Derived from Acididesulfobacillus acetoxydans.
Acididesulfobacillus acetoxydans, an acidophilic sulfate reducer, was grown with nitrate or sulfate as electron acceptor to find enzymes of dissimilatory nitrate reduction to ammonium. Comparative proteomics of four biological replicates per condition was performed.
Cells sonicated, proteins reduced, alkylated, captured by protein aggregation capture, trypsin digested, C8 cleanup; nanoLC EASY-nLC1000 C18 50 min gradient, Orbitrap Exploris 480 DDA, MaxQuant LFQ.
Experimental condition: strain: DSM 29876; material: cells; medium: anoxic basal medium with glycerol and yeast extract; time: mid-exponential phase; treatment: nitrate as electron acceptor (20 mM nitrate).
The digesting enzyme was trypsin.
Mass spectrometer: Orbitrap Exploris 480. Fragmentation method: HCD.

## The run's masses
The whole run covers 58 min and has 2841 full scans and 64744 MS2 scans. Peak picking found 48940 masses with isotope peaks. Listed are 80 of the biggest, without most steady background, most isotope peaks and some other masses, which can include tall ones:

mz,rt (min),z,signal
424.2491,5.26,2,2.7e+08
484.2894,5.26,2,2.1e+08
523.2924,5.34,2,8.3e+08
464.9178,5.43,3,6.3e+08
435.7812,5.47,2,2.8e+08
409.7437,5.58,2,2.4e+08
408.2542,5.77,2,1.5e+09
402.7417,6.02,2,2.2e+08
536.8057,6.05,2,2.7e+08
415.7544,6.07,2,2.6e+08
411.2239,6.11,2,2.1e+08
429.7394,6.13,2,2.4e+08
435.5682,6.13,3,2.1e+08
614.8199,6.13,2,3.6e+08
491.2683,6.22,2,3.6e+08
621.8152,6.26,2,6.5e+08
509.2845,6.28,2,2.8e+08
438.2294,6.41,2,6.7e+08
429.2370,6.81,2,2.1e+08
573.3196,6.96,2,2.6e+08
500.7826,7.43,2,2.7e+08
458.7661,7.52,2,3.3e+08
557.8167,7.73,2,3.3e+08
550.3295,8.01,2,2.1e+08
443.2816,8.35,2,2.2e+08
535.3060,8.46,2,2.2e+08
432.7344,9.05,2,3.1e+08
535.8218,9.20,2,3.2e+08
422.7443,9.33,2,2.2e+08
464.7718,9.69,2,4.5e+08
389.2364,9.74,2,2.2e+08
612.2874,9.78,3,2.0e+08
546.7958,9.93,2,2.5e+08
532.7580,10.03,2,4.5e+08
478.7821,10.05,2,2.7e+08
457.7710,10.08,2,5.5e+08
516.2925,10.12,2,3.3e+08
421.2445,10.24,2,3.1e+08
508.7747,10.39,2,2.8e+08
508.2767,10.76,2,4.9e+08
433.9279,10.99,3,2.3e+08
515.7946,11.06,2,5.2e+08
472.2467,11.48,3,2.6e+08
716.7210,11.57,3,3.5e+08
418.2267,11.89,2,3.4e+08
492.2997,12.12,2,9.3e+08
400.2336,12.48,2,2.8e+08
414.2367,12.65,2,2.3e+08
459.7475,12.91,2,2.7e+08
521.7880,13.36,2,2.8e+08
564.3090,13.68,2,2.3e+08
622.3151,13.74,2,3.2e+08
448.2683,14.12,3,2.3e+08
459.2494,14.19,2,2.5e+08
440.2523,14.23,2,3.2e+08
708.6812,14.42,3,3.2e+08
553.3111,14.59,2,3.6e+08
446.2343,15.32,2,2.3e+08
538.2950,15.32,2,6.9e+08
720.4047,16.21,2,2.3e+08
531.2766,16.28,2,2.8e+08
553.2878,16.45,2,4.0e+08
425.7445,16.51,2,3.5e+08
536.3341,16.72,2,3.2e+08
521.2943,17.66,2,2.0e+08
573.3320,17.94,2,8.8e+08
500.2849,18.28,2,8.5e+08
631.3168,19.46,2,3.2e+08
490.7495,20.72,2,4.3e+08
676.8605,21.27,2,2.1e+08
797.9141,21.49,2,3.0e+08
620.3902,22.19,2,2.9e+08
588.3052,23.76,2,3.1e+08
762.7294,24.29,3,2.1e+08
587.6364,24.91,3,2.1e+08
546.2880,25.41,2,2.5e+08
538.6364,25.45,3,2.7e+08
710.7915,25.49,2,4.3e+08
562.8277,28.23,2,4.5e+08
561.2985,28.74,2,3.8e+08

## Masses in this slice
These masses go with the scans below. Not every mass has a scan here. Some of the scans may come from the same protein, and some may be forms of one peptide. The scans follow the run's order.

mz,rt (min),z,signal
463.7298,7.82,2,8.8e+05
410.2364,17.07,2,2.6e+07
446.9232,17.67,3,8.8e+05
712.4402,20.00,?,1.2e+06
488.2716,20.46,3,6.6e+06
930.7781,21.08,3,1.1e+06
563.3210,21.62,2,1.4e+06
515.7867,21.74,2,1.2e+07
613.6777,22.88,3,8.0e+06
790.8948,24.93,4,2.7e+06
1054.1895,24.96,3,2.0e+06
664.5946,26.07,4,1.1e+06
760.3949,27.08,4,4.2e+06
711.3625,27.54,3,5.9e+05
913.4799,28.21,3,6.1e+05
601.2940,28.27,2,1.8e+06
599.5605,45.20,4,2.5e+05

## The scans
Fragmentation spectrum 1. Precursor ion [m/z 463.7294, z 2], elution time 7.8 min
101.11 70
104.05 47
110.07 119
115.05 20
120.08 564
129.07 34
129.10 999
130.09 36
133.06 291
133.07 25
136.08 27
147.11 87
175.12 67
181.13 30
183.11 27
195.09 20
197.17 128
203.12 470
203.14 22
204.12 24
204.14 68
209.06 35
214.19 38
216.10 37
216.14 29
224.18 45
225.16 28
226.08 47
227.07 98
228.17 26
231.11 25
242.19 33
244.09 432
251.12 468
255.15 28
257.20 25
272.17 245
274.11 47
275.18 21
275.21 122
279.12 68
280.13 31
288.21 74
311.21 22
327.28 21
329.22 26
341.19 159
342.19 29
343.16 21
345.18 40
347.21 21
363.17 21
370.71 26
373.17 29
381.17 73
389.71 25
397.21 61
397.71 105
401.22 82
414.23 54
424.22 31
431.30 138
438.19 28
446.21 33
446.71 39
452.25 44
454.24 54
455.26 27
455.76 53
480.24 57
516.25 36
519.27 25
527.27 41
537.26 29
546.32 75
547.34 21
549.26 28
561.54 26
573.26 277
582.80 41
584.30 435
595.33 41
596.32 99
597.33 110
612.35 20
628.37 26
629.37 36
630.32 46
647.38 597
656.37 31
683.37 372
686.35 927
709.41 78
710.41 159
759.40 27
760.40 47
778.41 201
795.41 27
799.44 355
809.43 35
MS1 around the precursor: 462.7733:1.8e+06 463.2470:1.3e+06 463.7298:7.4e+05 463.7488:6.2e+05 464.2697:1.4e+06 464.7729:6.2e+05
What each peak is:
ion	m/z
y1	147.11
y2	204.14
y3	341.19
y4	527.27
y5	584.30
y6	683.37
b2	244.09
b3	343.16
y1-H2O	129.10
y1-NH3	130.09
b2-H2O	226.08
b2-NH3	227.07
a2	216.10
K immonium	101.11
H immonium	110.07
Rank 1: DQVGWHGK [near certain]
Protein: 1-deoxy-D-xylulose-5-phosphate synthase (DEACI_0479, A0A8S0WIC9)
Likely interfering peptide: KILGDEPR, 2+, precursor 464.27. Ions: y1 175.12, b2 242.19, y2 272.17, y3 401.22, y5 573.26, b6 656.37, y6 686.35, y7 799.44

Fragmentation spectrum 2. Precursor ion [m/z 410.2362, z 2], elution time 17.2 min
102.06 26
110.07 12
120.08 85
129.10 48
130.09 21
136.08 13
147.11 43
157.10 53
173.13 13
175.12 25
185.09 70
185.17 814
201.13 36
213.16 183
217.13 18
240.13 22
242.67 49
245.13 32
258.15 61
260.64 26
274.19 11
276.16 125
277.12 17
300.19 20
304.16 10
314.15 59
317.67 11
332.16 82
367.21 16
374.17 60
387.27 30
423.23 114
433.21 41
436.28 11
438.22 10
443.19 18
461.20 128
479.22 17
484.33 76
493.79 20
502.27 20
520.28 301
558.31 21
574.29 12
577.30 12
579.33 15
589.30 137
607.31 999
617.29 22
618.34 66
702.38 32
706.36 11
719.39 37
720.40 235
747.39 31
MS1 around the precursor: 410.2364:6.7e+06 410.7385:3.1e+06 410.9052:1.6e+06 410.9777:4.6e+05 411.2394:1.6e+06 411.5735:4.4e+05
What each peak is:
ion	m/z
y1	147.11
y2	276.16
y3	423.23
y4	520.28
y4++	260.64
y5	607.31
y6	720.40
b2	213.16
b3	300.19
y1-H2O	129.10
y1-NH3	130.09
y2-H2O	258.15
y4-H2O	502.27
y5-H2O	589.30
y6-H2O	702.38
a2	185.17
SP-CO internal	157.10
IS-CO internal	173.13
SP internal	185.09
IS internal	201.13
PF-CO internal	217.13
PF internal	245.13
FE internal	277.12
SPF-H2O internal	314.15
SPF internal	332.16
PFE internal	374.17
SPFE internal	461.20
E immonium	102.06
F immonium	120.08
Rank 1: VISPFEK [near certain]
Protein: ATP-dependent zinc metalloprotease FtsH (ftsH, A0A8S0W6J9)

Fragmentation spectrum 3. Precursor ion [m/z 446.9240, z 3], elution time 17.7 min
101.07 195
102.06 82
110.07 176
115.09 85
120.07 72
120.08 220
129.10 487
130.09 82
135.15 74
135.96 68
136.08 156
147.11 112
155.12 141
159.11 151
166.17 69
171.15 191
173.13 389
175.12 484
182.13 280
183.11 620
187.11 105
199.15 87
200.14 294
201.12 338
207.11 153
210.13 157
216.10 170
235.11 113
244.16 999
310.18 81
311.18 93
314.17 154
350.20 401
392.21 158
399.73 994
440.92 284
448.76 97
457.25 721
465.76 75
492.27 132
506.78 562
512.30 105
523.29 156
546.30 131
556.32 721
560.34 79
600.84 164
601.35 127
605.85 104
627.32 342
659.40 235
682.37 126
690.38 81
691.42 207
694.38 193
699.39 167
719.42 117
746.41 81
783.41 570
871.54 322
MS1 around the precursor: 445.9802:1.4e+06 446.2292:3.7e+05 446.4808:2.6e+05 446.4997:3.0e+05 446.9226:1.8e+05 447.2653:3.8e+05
What each peak is:
ion	m/z
y1	175.12
y4++	244.16
y6	699.39
y6++	350.20
y7++	399.73
y8++	457.25
y9++	506.78
y10++	556.32
y11++	605.85
y6-NH3	682.37
b2-H2O	210.13
b3-NH3	310.18
b5-H2O	523.29
b7-H2O	719.42
a1	101.07
a2	200.14
precursor-H2O+++	440.92
VV-CO internal	171.15
VV internal	199.15
VVD internal	314.17
Rank 1: QVVVDVPDVRGR [near certain]
Protein: ATP-dependent zinc metalloprotease FtsH (ftsH, A0A8S0W6J9)

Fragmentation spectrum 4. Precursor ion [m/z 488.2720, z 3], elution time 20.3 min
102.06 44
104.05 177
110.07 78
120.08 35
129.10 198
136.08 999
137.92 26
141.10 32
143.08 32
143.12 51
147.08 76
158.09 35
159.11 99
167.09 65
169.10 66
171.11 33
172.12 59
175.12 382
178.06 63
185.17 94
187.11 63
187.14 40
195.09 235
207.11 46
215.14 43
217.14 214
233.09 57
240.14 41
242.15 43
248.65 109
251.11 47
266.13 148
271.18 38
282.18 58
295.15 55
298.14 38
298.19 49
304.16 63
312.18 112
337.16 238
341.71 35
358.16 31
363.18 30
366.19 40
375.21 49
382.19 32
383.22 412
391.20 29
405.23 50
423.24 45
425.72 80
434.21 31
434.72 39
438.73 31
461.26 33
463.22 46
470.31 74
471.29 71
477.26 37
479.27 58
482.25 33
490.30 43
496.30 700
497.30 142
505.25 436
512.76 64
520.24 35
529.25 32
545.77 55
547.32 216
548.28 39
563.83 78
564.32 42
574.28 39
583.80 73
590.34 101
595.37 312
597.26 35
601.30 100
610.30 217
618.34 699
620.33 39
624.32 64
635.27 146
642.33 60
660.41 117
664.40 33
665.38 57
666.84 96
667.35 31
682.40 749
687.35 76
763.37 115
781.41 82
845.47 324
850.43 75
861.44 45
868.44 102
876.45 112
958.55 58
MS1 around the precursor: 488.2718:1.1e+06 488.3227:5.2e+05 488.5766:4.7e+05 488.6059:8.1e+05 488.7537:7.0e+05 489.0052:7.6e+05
What each peak is:
ion	m/z
y1	175.12
y2	312.18
y3	383.22
y4	496.30
y4++	248.65
y5	595.37
y5++	298.19
y6	682.40
y6++	341.71
y7	845.47
y7++	423.24
y8	958.55
y10++	563.83
b2	195.09
b3	266.13
b4	337.16
b5	434.21
b6	505.25
b7	618.34
b8	781.41
b8++	391.20
b9	868.44
b9++	434.72
y1-NH3	158.09
y2-NH3	295.15
y3-NH3	366.19
y4-NH3	479.27
y6-H2O	664.40
y6-NH3	665.38
y11-H2O++	590.34
b9-H2O	850.43
b9-H2O++	425.72
a2	167.09
a6	477.26
AP-CO internal	141.10
AA internal	143.08
SV-CO internal	159.11
AP internal	169.10
SV internal	187.11
YS-H2O internal	233.09
AAP internal	240.14
YS internal	251.11
PAL internal	282.18
H immonium	110.07
Y immonium	136.08
Rank 1: GHAAPALYSVLAHR [near certain]
Protein: 1-deoxy-D-xylulose-5-phosphate synthase (DEACI_0479, A0A8S0WIC9)

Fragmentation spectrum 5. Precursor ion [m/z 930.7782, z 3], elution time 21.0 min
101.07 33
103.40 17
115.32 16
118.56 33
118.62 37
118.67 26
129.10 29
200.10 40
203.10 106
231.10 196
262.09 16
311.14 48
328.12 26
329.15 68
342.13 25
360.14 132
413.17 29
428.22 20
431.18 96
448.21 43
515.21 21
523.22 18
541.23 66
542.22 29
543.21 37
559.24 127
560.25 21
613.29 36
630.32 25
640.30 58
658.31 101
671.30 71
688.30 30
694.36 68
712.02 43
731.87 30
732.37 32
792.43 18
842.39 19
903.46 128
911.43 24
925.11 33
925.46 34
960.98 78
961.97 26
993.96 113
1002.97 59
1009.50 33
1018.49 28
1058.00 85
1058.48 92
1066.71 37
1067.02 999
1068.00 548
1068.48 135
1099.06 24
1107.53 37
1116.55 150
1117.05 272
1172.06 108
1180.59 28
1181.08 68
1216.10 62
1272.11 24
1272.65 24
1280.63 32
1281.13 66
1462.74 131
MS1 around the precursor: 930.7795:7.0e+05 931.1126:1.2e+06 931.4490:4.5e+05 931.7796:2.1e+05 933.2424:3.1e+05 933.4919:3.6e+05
What each peak is:
ion	m/z
y5	694.36
y8	1009.50
y12	1462.74
y12++	731.87
y16++	903.46
y17++	960.98
y18++	1018.49
y19++	1067.02
y20++	1116.55
y21++	1180.59
y22++	1216.10
y23++	1280.63
b2	231.10
b3	360.14
b4	431.18
b5	559.24
b6	658.31
y1-H2O	129.10
y19-H2O++	1058.00
y21-NH3++	1172.06
y23-NH3++	1272.11
b3-H2O	342.13
b4-H2O	413.17
b5-H2O	541.23
b5-NH3	542.22
b6-H2O	640.30
a2	203.10
precursor-NH3+++	925.11
AQ internal	200.10
EAQ-H2O internal	311.14
PDD internal	328.12
EAQ internal	329.15
PDDSGA internal	543.21
Q immonium	101.07
y12++ isotope	732.37
y20++ isotope	1117.05
y21++ isotope	1181.08
y23++ isotope	1281.13
Rank 1: TEEAQVPDDSGAKPENLSLDREFDK [very likely]
Protein: ATP-dependent zinc metalloprotease FtsH (ftsH, A0A8S0W6J9)

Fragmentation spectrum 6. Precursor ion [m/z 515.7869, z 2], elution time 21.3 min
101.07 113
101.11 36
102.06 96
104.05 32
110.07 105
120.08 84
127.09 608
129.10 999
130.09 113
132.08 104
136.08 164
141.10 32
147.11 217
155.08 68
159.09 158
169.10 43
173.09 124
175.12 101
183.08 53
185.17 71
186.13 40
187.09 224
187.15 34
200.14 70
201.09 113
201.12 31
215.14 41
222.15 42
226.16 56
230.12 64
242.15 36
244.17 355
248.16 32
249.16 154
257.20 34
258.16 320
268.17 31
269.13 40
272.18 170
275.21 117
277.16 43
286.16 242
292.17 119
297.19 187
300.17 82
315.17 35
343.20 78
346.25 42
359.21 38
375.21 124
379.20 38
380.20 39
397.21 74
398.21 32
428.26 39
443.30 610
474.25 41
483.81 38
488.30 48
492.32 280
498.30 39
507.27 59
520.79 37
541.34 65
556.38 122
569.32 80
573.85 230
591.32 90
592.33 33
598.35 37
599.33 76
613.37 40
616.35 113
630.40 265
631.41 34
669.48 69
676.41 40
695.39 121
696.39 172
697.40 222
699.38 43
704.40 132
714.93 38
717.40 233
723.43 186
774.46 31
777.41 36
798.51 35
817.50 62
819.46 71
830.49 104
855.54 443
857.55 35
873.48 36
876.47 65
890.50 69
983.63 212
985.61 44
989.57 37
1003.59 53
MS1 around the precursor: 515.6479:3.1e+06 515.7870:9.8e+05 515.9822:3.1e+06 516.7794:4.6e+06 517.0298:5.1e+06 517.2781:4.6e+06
What each peak is:
ion	m/z
y1	147.11
y2	244.17
y3	375.21
y4	488.30
y5	616.35
y6	717.40
y6++	359.21
y7	830.49
b2	201.09
y1-H2O	129.10
y1-NH3	130.09
y2-H2O	226.16
b2-H2O	183.08
b4-H2O	397.21
a1	102.06
a2	173.09
Q immonium	101.07
K immonium	101.11
M immonium	104.05
Rank 1: EALTQIMPK [near certain]
Protein: Hut operon positive regulatory protein (DEACI_2584, A0A8S0W3V9)
Likely interfering peptide: VWIYKGEILPAKK, 3+, precursor 515.65. Ions: y2 275.21, b2 286.16, y3 346.25, y4 443.30, y5 556.38, y7 798.51, y8 855.54, y9 983.63

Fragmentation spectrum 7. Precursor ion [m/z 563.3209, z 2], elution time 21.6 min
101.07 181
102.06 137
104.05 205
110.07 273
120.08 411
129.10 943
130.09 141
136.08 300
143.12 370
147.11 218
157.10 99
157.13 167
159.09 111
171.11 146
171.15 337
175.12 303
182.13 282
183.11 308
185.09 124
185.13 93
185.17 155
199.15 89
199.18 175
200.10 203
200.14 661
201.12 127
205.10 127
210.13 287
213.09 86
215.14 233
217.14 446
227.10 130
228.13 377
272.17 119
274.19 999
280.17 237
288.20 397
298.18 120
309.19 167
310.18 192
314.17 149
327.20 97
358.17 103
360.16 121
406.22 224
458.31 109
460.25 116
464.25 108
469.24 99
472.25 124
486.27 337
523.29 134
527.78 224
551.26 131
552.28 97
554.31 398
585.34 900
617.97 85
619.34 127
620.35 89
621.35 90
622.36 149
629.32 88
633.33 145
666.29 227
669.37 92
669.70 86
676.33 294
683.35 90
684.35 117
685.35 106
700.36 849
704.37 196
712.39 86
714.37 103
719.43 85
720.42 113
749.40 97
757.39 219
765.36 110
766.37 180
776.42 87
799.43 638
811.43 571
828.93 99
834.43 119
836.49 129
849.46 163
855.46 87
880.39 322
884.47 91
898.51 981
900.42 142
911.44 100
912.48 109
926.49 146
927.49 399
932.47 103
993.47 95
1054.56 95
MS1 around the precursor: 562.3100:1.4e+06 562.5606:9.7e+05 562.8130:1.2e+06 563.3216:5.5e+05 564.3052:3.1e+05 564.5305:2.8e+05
What each peak is:
ion	m/z
y1	175.12
y2	274.19
y4	486.27
y5	585.34
y6	700.36
y7	799.43
y8	898.51
b2	228.13
b3	327.20
y4-NH3	469.24
y6-NH3	683.35
b2-H2O	210.13
b3-H2O	309.19
b3-NH3	310.18
b5-H2O	523.29
b6-H2O	622.36
b8-H2O	834.43
a1	101.07
a2	200.14
precursor-H2O++	554.31
VVD internal	314.17
Rank 1: QVVVDVPDVR [near certain]
Protein: ATP-dependent zinc metalloprotease FtsH (ftsH, A0A8S0W6J9)

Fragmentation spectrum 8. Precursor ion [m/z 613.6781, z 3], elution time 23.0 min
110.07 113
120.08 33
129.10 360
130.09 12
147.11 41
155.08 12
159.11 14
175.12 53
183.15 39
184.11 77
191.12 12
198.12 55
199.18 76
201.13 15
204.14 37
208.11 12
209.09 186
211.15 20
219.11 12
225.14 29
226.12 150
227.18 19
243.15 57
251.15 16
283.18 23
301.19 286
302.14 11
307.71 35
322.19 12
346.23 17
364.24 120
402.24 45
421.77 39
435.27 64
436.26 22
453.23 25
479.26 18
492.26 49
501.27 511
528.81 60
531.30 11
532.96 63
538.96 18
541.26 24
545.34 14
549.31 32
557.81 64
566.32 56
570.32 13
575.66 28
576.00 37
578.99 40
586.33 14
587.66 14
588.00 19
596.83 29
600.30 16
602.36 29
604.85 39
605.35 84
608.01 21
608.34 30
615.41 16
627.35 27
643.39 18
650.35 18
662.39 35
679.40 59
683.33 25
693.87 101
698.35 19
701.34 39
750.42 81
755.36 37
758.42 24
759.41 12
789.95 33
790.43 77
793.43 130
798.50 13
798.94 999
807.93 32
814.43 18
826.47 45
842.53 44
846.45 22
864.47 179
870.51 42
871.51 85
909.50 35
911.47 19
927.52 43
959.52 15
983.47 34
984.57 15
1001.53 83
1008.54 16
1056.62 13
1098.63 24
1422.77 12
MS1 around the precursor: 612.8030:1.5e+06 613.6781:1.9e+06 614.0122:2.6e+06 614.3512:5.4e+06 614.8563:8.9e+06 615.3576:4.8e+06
What each peak is:
ion	m/z
y1	175.12
y5++	307.71
y7	842.53
y7++	421.77
y9	1056.62
y9++	528.81
y10++	586.33
y11++	650.35
y12++	693.87
y13++	750.42
y14++	798.94
y14+++	532.96
y15+++	575.66
b2	243.15
y14-NH3++	790.43
b2-H2O	225.14
b2-NH3	226.12
b3-H2O	322.19
b4-H2O	435.27
b4-NH3	436.26
b8-H2O	864.47
PLSQD internal	541.26
y15+++ isotope	576.00
Rank 1: NKPLSQDVDLDVLARR [near certain]
Protein: ATP-dependent zinc metalloprotease FtsH (ftsH, A0A8S0W6J9)
Likely interfering peptide: LLHAMIFTPGK, 2+, precursor 614.35. Ions: y1 147.11, y2 204.14, b2 227.18, y3 301.19, b3 364.24, y4 402.24, y5 549.31, b5 566.32, y6 662.39, b6 679.40, y7 793.43, b7 826.47, b8 927.52, y9 1001.53

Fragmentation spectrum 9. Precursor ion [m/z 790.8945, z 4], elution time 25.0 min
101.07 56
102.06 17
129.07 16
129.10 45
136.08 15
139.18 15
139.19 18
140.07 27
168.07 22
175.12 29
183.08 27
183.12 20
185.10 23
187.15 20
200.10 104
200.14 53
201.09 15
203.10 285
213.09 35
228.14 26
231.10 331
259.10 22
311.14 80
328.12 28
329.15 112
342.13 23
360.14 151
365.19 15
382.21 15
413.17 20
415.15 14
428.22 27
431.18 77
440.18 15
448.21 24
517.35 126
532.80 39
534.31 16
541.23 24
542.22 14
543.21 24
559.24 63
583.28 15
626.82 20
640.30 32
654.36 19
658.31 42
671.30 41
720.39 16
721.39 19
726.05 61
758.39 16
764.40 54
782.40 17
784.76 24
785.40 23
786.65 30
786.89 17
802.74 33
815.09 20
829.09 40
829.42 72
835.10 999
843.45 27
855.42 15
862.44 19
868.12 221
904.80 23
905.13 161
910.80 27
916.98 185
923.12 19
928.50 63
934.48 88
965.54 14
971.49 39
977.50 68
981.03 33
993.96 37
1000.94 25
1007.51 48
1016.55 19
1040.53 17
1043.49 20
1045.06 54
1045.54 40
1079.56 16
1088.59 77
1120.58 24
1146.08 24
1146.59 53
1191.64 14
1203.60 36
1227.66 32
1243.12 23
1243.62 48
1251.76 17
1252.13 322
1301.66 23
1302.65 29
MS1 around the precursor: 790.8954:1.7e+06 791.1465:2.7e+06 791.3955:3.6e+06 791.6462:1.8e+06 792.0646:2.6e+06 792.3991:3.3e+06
Relative to scan 5, the neutral mass is about 370.24 Da heavier. The peaks in common include scan 5's b2, b3, b4, b5 and b6. Moved by the same mass, divided by the ion's charge: that scan's y12++ to 916.98 (y15++ here), y16++ to 1088.59 (y19++ here), y17++ to 1146.08 (y20++ here), y18++ to 1203.60 (y21++ here), y19++ to 1252.13 (y22++ here).
What each peak is:
ion	m/z
y1	175.12
y4	517.35
y8++	532.80
y15++	916.98
y16++	981.03
y16+++	654.36
y17++	1016.55
y18++	1045.06
y19++	1088.59
y19+++	726.05
y20++	1146.08
y20+++	764.40
y21++	1203.60
y21+++	802.74
y22++	1252.13
y22+++	835.10
y23++	1301.66
y23+++	868.12
y24+++	910.80
y25+++	934.48
y26+++	977.50
b2	231.10
b3	360.14
b4	431.18
b5	559.24
b6	658.31
y19-H2O++	1079.56
y22-H2O++	1243.12
y22-NH3++	1243.62
b2-H2O	213.09
b3-H2O	342.13
b4-H2O	413.17
b5-H2O	541.23
b6-H2O	640.30
a2	203.10
precursor-NH3++++	786.65
GA internal	129.07
EA-H2O internal	183.08
AQ internal	200.10
AK internal	200.14
EA internal	201.09
QV internal	228.14
EE internal	259.10
EAQ-H2O internal	311.14
PDD internal	328.12
EAQ internal	329.15
PDDS internal	415.15
Q immonium	101.07
E immonium	102.06
precursor-NH3++++ isotope	786.89
y20++ isotope	1146.59
Rank 1: TEEAQVPDDSGAKPENLSLDREFDKLTR [near certain]
Protein: ATP-dependent zinc metalloprotease FtsH (ftsH, A0A8S0W6J9)

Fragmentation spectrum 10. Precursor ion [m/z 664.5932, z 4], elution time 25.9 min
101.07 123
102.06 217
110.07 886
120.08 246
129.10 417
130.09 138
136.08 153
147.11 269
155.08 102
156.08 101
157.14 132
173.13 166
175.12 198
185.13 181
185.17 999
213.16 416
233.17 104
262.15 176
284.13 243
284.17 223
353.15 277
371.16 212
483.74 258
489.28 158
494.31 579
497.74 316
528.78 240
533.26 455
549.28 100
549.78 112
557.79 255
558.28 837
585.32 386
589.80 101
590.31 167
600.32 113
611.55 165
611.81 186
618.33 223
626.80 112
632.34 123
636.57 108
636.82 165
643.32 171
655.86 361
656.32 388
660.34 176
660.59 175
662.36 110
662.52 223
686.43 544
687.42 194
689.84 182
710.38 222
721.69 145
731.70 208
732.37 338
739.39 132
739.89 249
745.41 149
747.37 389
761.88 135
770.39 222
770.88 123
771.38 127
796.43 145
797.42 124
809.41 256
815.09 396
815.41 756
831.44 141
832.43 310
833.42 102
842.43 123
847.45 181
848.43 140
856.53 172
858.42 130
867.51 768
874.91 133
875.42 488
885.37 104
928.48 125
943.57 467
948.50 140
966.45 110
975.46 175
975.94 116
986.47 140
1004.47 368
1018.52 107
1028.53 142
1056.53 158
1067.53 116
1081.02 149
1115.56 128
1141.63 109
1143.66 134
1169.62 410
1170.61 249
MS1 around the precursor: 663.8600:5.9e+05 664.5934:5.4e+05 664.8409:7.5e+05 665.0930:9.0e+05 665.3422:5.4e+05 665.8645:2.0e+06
What each peak is:
ion	m/z
y1	147.11
y2	284.17
y4	494.31
y6	710.38
y7	847.45
y8	948.50
y12++	689.84
y13++	739.39
y15++	831.44
y17++	928.48
y19++	1028.53
y20+++	731.70
y22++++	611.55
b2	213.16
b5	600.32
b9++	497.74
b10++	533.26
b11++	589.80
b14++	732.37
y1-H2O	129.10
y1-NH3	130.09
a2	185.17
precursor-NH3++++	660.34
E immonium	102.06
H immonium	110.07
Y immonium	136.08
y22++++ isotope	611.81
precursor-NH3++++ isotope	660.59
Rank 1: LVSYHEAGHALVGEMLTHTDPLHK [near certain]
Protein: ATP-dependent zinc metalloprotease FtsH (ftsH, A0A8S0W6J9)
Likely interfering peptide: VKDAHMFVGALPGESIEQEENISR, 4+, precursor 664.84. Ions: y1 175.12, y2 262.15, y4 489.28, y5 618.33, y6 747.37, y7 875.42, y8 1004.47, b10 1056.53, b11 1169.62

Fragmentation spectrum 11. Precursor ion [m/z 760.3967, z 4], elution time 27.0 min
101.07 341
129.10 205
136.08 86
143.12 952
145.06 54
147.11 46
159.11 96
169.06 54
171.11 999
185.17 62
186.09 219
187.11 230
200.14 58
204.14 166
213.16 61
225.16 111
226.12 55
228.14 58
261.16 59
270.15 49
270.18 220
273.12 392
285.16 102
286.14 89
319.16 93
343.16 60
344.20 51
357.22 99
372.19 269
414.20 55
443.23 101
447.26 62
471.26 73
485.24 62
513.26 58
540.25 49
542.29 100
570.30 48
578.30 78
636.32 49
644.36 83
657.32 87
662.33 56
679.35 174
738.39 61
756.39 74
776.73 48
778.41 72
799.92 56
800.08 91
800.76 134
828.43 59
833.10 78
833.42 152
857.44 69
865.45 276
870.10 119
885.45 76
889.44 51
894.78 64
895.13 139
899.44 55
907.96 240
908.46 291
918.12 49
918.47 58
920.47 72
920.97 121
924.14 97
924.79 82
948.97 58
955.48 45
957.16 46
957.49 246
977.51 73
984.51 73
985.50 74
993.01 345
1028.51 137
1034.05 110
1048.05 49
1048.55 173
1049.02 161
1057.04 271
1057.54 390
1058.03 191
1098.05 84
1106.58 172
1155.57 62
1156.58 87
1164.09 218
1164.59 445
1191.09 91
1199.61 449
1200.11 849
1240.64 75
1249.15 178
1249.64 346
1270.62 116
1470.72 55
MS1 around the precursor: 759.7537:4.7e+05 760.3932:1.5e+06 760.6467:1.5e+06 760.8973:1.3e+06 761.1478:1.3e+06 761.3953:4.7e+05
What each peak is:
ion	m/z
y1	147.11
y2	204.14
y3	319.16
y4	447.26
y5	578.30
y6	679.35
y7	778.41
y8	865.45
y9	1028.51
y10	1156.58
y11	1270.62
y13	1470.72
y14++	799.92
y15++	857.44
y16++	907.96
y17++	957.49
y18++	993.01
y18+++	662.33
y19++	1057.04
y20++	1106.58
y21++	1164.09
y22++	1199.61
y22+++	800.08
y23++	1249.15
y23+++	833.10
y25+++	894.78
b2	171.11
b3	270.18
b4	357.22
b6	542.29
y1-H2O	129.10
y2-NH3	187.11
y16-NH3++	899.44
y17-NH3++	948.97
y18-NH3++	984.51
y19-H2O++	1048.05
y20-NH3++	1098.05
y21-NH3++	1155.57
y22-NH3++	1191.09
y23-NH3++	1240.64
a2	143.12
SG internal	145.06
GQ internal	186.09
QV-CO internal	200.14
QV internal	228.14
SGQ internal	273.12
GQV internal	285.16
VAD internal	286.14
DVQ internal	343.16
VSGQ internal	372.19
QVAD internal	414.20
TVNQ internal	443.23
Q immonium	101.07
Y immonium	136.08
y25+++ isotope	895.13
y16++ isotope	908.46
y19++ isotope	1057.54
y21++ isotope	1164.59
y22++ isotope	1200.11
y23++ isotope	1249.64
Rank 1: AVVSGQVADVQAVTDKTVNQYSVTMKDGK [near certain]
Protein: ATP-dependent zinc metalloprotease FtsH (ftsH, A0A8S0W6J9)

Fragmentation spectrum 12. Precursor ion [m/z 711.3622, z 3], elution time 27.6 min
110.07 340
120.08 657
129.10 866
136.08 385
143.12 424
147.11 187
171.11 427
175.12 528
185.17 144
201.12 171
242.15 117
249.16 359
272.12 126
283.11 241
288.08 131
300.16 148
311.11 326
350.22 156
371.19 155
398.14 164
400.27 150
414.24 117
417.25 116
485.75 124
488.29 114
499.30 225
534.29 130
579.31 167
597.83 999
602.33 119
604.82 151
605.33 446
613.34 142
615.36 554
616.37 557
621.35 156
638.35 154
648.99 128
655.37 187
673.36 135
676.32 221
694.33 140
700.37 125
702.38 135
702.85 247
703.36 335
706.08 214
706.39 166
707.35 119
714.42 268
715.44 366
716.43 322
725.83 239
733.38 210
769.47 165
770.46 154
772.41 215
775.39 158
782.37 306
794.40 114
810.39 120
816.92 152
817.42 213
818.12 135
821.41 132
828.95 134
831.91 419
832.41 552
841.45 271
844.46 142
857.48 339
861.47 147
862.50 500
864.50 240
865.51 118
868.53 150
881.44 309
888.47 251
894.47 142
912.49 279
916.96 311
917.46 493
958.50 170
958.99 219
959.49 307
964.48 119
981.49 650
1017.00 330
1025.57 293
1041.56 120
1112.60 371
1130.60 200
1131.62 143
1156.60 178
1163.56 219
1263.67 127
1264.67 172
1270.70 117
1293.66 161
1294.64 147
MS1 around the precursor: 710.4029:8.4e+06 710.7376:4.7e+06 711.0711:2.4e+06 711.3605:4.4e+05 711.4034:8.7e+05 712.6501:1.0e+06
What each peak is:
ion	m/z
y1	175.12
y3	417.25
y13++	725.83
y14++	782.37
y15++	831.91
y16++	881.44
y17++	916.96
y18++	981.49
y19++	1017.00
b2	171.11
b3	300.16
b4	371.19
b9++	485.75
b14++	700.37
a2	143.12
AEA internal	272.12
VLH internal	350.22
H immonium	110.07
y15++ isotope	832.41
y17++ isotope	917.46
Rank 1: VAEAVVLHEISTGASNDLER with a sodium ion in place of a proton (+21.982 Da); the site is not settled [very likely]
Protein: ATP-dependent zinc metalloprotease FtsH (ftsH, A0A8S0W6J9)

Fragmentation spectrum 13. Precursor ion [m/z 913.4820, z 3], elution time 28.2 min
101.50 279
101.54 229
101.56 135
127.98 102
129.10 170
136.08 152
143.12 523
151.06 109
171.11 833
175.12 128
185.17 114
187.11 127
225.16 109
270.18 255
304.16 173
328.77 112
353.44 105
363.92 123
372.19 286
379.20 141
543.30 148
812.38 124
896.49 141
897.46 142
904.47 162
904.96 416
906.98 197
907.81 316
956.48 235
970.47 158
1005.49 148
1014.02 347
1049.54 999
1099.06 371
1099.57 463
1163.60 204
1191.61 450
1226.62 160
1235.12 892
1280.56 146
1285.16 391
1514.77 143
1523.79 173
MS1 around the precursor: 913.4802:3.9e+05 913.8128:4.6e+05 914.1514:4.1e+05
Against scan 11, this peptide measures about 300.13 Da lighter. Recurring here: that scan's b2 and b3. Moved by the same mass, divided by the ion's charge: scan 11's y11 to 970.47 (y8 here), y19++ to 906.98 (y16++ here), y21++ to 1014.02 (y18++ here), y22++ to 1049.54 (y19++ here), y23++ to 1099.06 (y20++ here).
What each peak is:
ion	m/z
y3	379.20
y8	970.47
y13	1514.77
y16++	906.98
y18++	1014.02
y19++	1049.54
y20++	1099.06
y22++	1191.61
y23++	1235.12
b2	171.11
b3	270.18
y1-H2O	129.10
y18-NH3++	1005.49
y23-NH3++	1226.62
a2	143.12
precursor-NH3+++	907.81
VS internal	187.11
VSGQ internal	372.19
Y immonium	136.08
Rank 1: AVVSGQVADVQAVTDKTVNQYSVTMK [very likely]
Protein: ATP-dependent zinc metalloprotease FtsH (ftsH, A0A8S0W6J9)

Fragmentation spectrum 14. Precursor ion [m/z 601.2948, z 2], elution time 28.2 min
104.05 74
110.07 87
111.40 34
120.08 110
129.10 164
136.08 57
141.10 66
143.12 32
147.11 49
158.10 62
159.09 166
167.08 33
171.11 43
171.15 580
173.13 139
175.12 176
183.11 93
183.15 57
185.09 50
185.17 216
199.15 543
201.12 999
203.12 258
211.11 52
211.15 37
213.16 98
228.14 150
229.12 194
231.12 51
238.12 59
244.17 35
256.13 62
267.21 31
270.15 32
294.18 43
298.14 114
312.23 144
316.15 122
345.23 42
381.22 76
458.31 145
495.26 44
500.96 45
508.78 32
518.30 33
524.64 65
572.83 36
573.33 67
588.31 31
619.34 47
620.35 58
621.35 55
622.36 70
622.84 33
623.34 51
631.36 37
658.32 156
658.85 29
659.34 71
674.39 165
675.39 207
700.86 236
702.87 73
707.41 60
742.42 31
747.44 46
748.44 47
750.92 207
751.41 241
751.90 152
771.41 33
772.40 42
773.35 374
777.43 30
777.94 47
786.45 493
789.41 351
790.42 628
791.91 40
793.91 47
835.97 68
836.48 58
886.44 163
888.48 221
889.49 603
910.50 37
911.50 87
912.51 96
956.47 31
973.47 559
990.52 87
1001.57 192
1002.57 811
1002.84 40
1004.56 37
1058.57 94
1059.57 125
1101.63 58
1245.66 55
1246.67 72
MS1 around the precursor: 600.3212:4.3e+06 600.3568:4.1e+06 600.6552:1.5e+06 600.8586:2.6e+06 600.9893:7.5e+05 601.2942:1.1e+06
What each peak is:
ion	m/z
y1	147.11
y2	294.18
y3	381.22
y4	495.26
y5	658.32
y6	773.35
y7	886.44
y8	973.47
b2	229.12
b3	316.15
y1-H2O	129.10
b2-H2O	211.11
b3-H2O	298.14
a2	201.12
F immonium	120.08
Y immonium	136.08
Rank 1: DLSLDYNSFK [near certain]
Protein: ATP-dependent zinc metalloprotease FtsH (ftsH, A0A8S0W6J9)
Likely interfering peptide: VVLVDTDIGLR, 2+, precursor 600.36. Ions: y1 175.12, b2 199.15, b3 312.23, y3 345.23, y4 458.31, y6 674.39, y7 789.41, y8 888.48, b9 912.51, y9 1001.57

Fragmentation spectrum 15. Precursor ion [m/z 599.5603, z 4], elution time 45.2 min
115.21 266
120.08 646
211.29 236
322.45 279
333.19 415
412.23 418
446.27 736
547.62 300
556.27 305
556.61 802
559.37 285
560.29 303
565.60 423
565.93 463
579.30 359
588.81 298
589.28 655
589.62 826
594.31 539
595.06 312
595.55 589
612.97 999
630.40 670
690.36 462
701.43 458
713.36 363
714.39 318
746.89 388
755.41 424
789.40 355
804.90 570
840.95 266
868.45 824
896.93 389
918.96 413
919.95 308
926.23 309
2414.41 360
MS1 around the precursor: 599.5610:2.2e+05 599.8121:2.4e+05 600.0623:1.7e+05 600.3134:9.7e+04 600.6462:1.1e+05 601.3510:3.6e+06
What each peak is:
ion	m/z
y3	333.19
y4	446.27
y5	559.37
y6	630.40
y7	701.43
y13++	690.36
y14++	746.89
y17++	868.45
y18++	918.96
b4	412.23
y11-H2O++	588.81
b15-H2O++	755.41
precursor-H2O++++	595.06
F immonium	120.08
Rank 1: RTPGFTGADLANLVNEAALLSAR with a calcium ion in place of two protons (+37.947 Da); the site is not settled [toss-up]
Protein: ATP-dependent zinc metalloprotease FtsH (ftsH, A0A8S0W6J9), if the peptide is right

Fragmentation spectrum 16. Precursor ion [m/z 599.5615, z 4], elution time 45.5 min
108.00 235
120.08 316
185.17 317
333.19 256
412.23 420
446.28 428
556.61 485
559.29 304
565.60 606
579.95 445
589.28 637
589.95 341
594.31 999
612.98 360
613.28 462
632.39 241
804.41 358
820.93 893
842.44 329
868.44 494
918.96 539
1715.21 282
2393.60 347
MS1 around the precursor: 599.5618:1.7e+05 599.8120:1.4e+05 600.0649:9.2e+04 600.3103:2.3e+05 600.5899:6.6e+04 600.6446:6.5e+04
What each peak is:
ion	m/z
y3	333.19
y4	446.28
y8	868.44
y15++	804.41
y18++	918.96
b4	412.23
b5	559.29
F immonium	120.08
Rank 1: RTPGFTGADLANLVNEAALLSAR, carrying a calcium ion in place of two protons (+37.947 Da) at an undetermined site [toss-up]
Protein: ATP-dependent zinc metalloprotease FtsH (ftsH, A0A8S0W6J9), if the peptide is right

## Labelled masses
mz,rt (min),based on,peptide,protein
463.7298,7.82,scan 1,DQVGWHGK,1-deoxy-D-xylulose-5-phosphate synthase (A0A8S0WIC9)
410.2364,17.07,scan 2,VISPFEK,ftsH
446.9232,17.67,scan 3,QVVVDVPDVRGR,ftsH
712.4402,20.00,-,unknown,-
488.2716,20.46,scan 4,GHAAPALYSVLAHR,1-deoxy-D-xylulose-5-phosphate synthase (A0A8S0WIC9)
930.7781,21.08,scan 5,TEEAQVPDDSGAKPENLSLDREFDK,ftsH
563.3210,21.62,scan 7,QVVVDVPDVR,ftsH
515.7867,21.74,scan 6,EALTQIMPK,Hut operon positive regulatory protein (A0A8S0W3V9)
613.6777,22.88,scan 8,NKPLSQDVDLDVLARR,ftsH
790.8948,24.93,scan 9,TEEAQVPDDSGAKPENLSLDREFDKLTR,ftsH
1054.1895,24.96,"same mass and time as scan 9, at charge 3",TEEAQVPDDSGAKPENLSLDREFDKLTR,ftsH
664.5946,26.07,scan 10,LVSYHEAGHALVGEMLTHTDPLHK,ftsH
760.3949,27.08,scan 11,AVVSGQVADVQAVTDKTVNQYSVTMKDGK,ftsH
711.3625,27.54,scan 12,VAEAVVLHEISTGASNDLER with a sodium ion in place of a proton (+21.982 Da) (unlocalised),ftsH
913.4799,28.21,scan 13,AVVSGQVADVQAVTDKTVNQYSVTMK,ftsH
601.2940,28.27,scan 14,DLSLDYNSFK,ftsH
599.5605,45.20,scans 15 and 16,"RTPGFTGADLANLVNEAALLSAR and a calcium ion in place of two protons (+37.947 Da), position not fixed by the fragments (only a guess)","ftsH, if the peptide is right"

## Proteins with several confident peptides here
- Scans 1 and 4: 2 peptides of 1-deoxy-D-xylulose-5-phosphate synthase (DEACI_0479, A0A8S0WIC9). These scans cover residues 70-83 and 248-255 of its 272 residues.
- Scans 2, 3, 5, 7, 8, 9, 10, 11, 12, 13 and 14: 11 peptides of ATP-dependent zinc metalloprotease FtsH (ftsH, A0A8S0W6J9). These scans cover residues 31-40, 42-70, 321-332, 342-357, 407-413, 415-438, 479-498 and 625-652 of its 658 residues. Scans 15 and 16 may belong here too.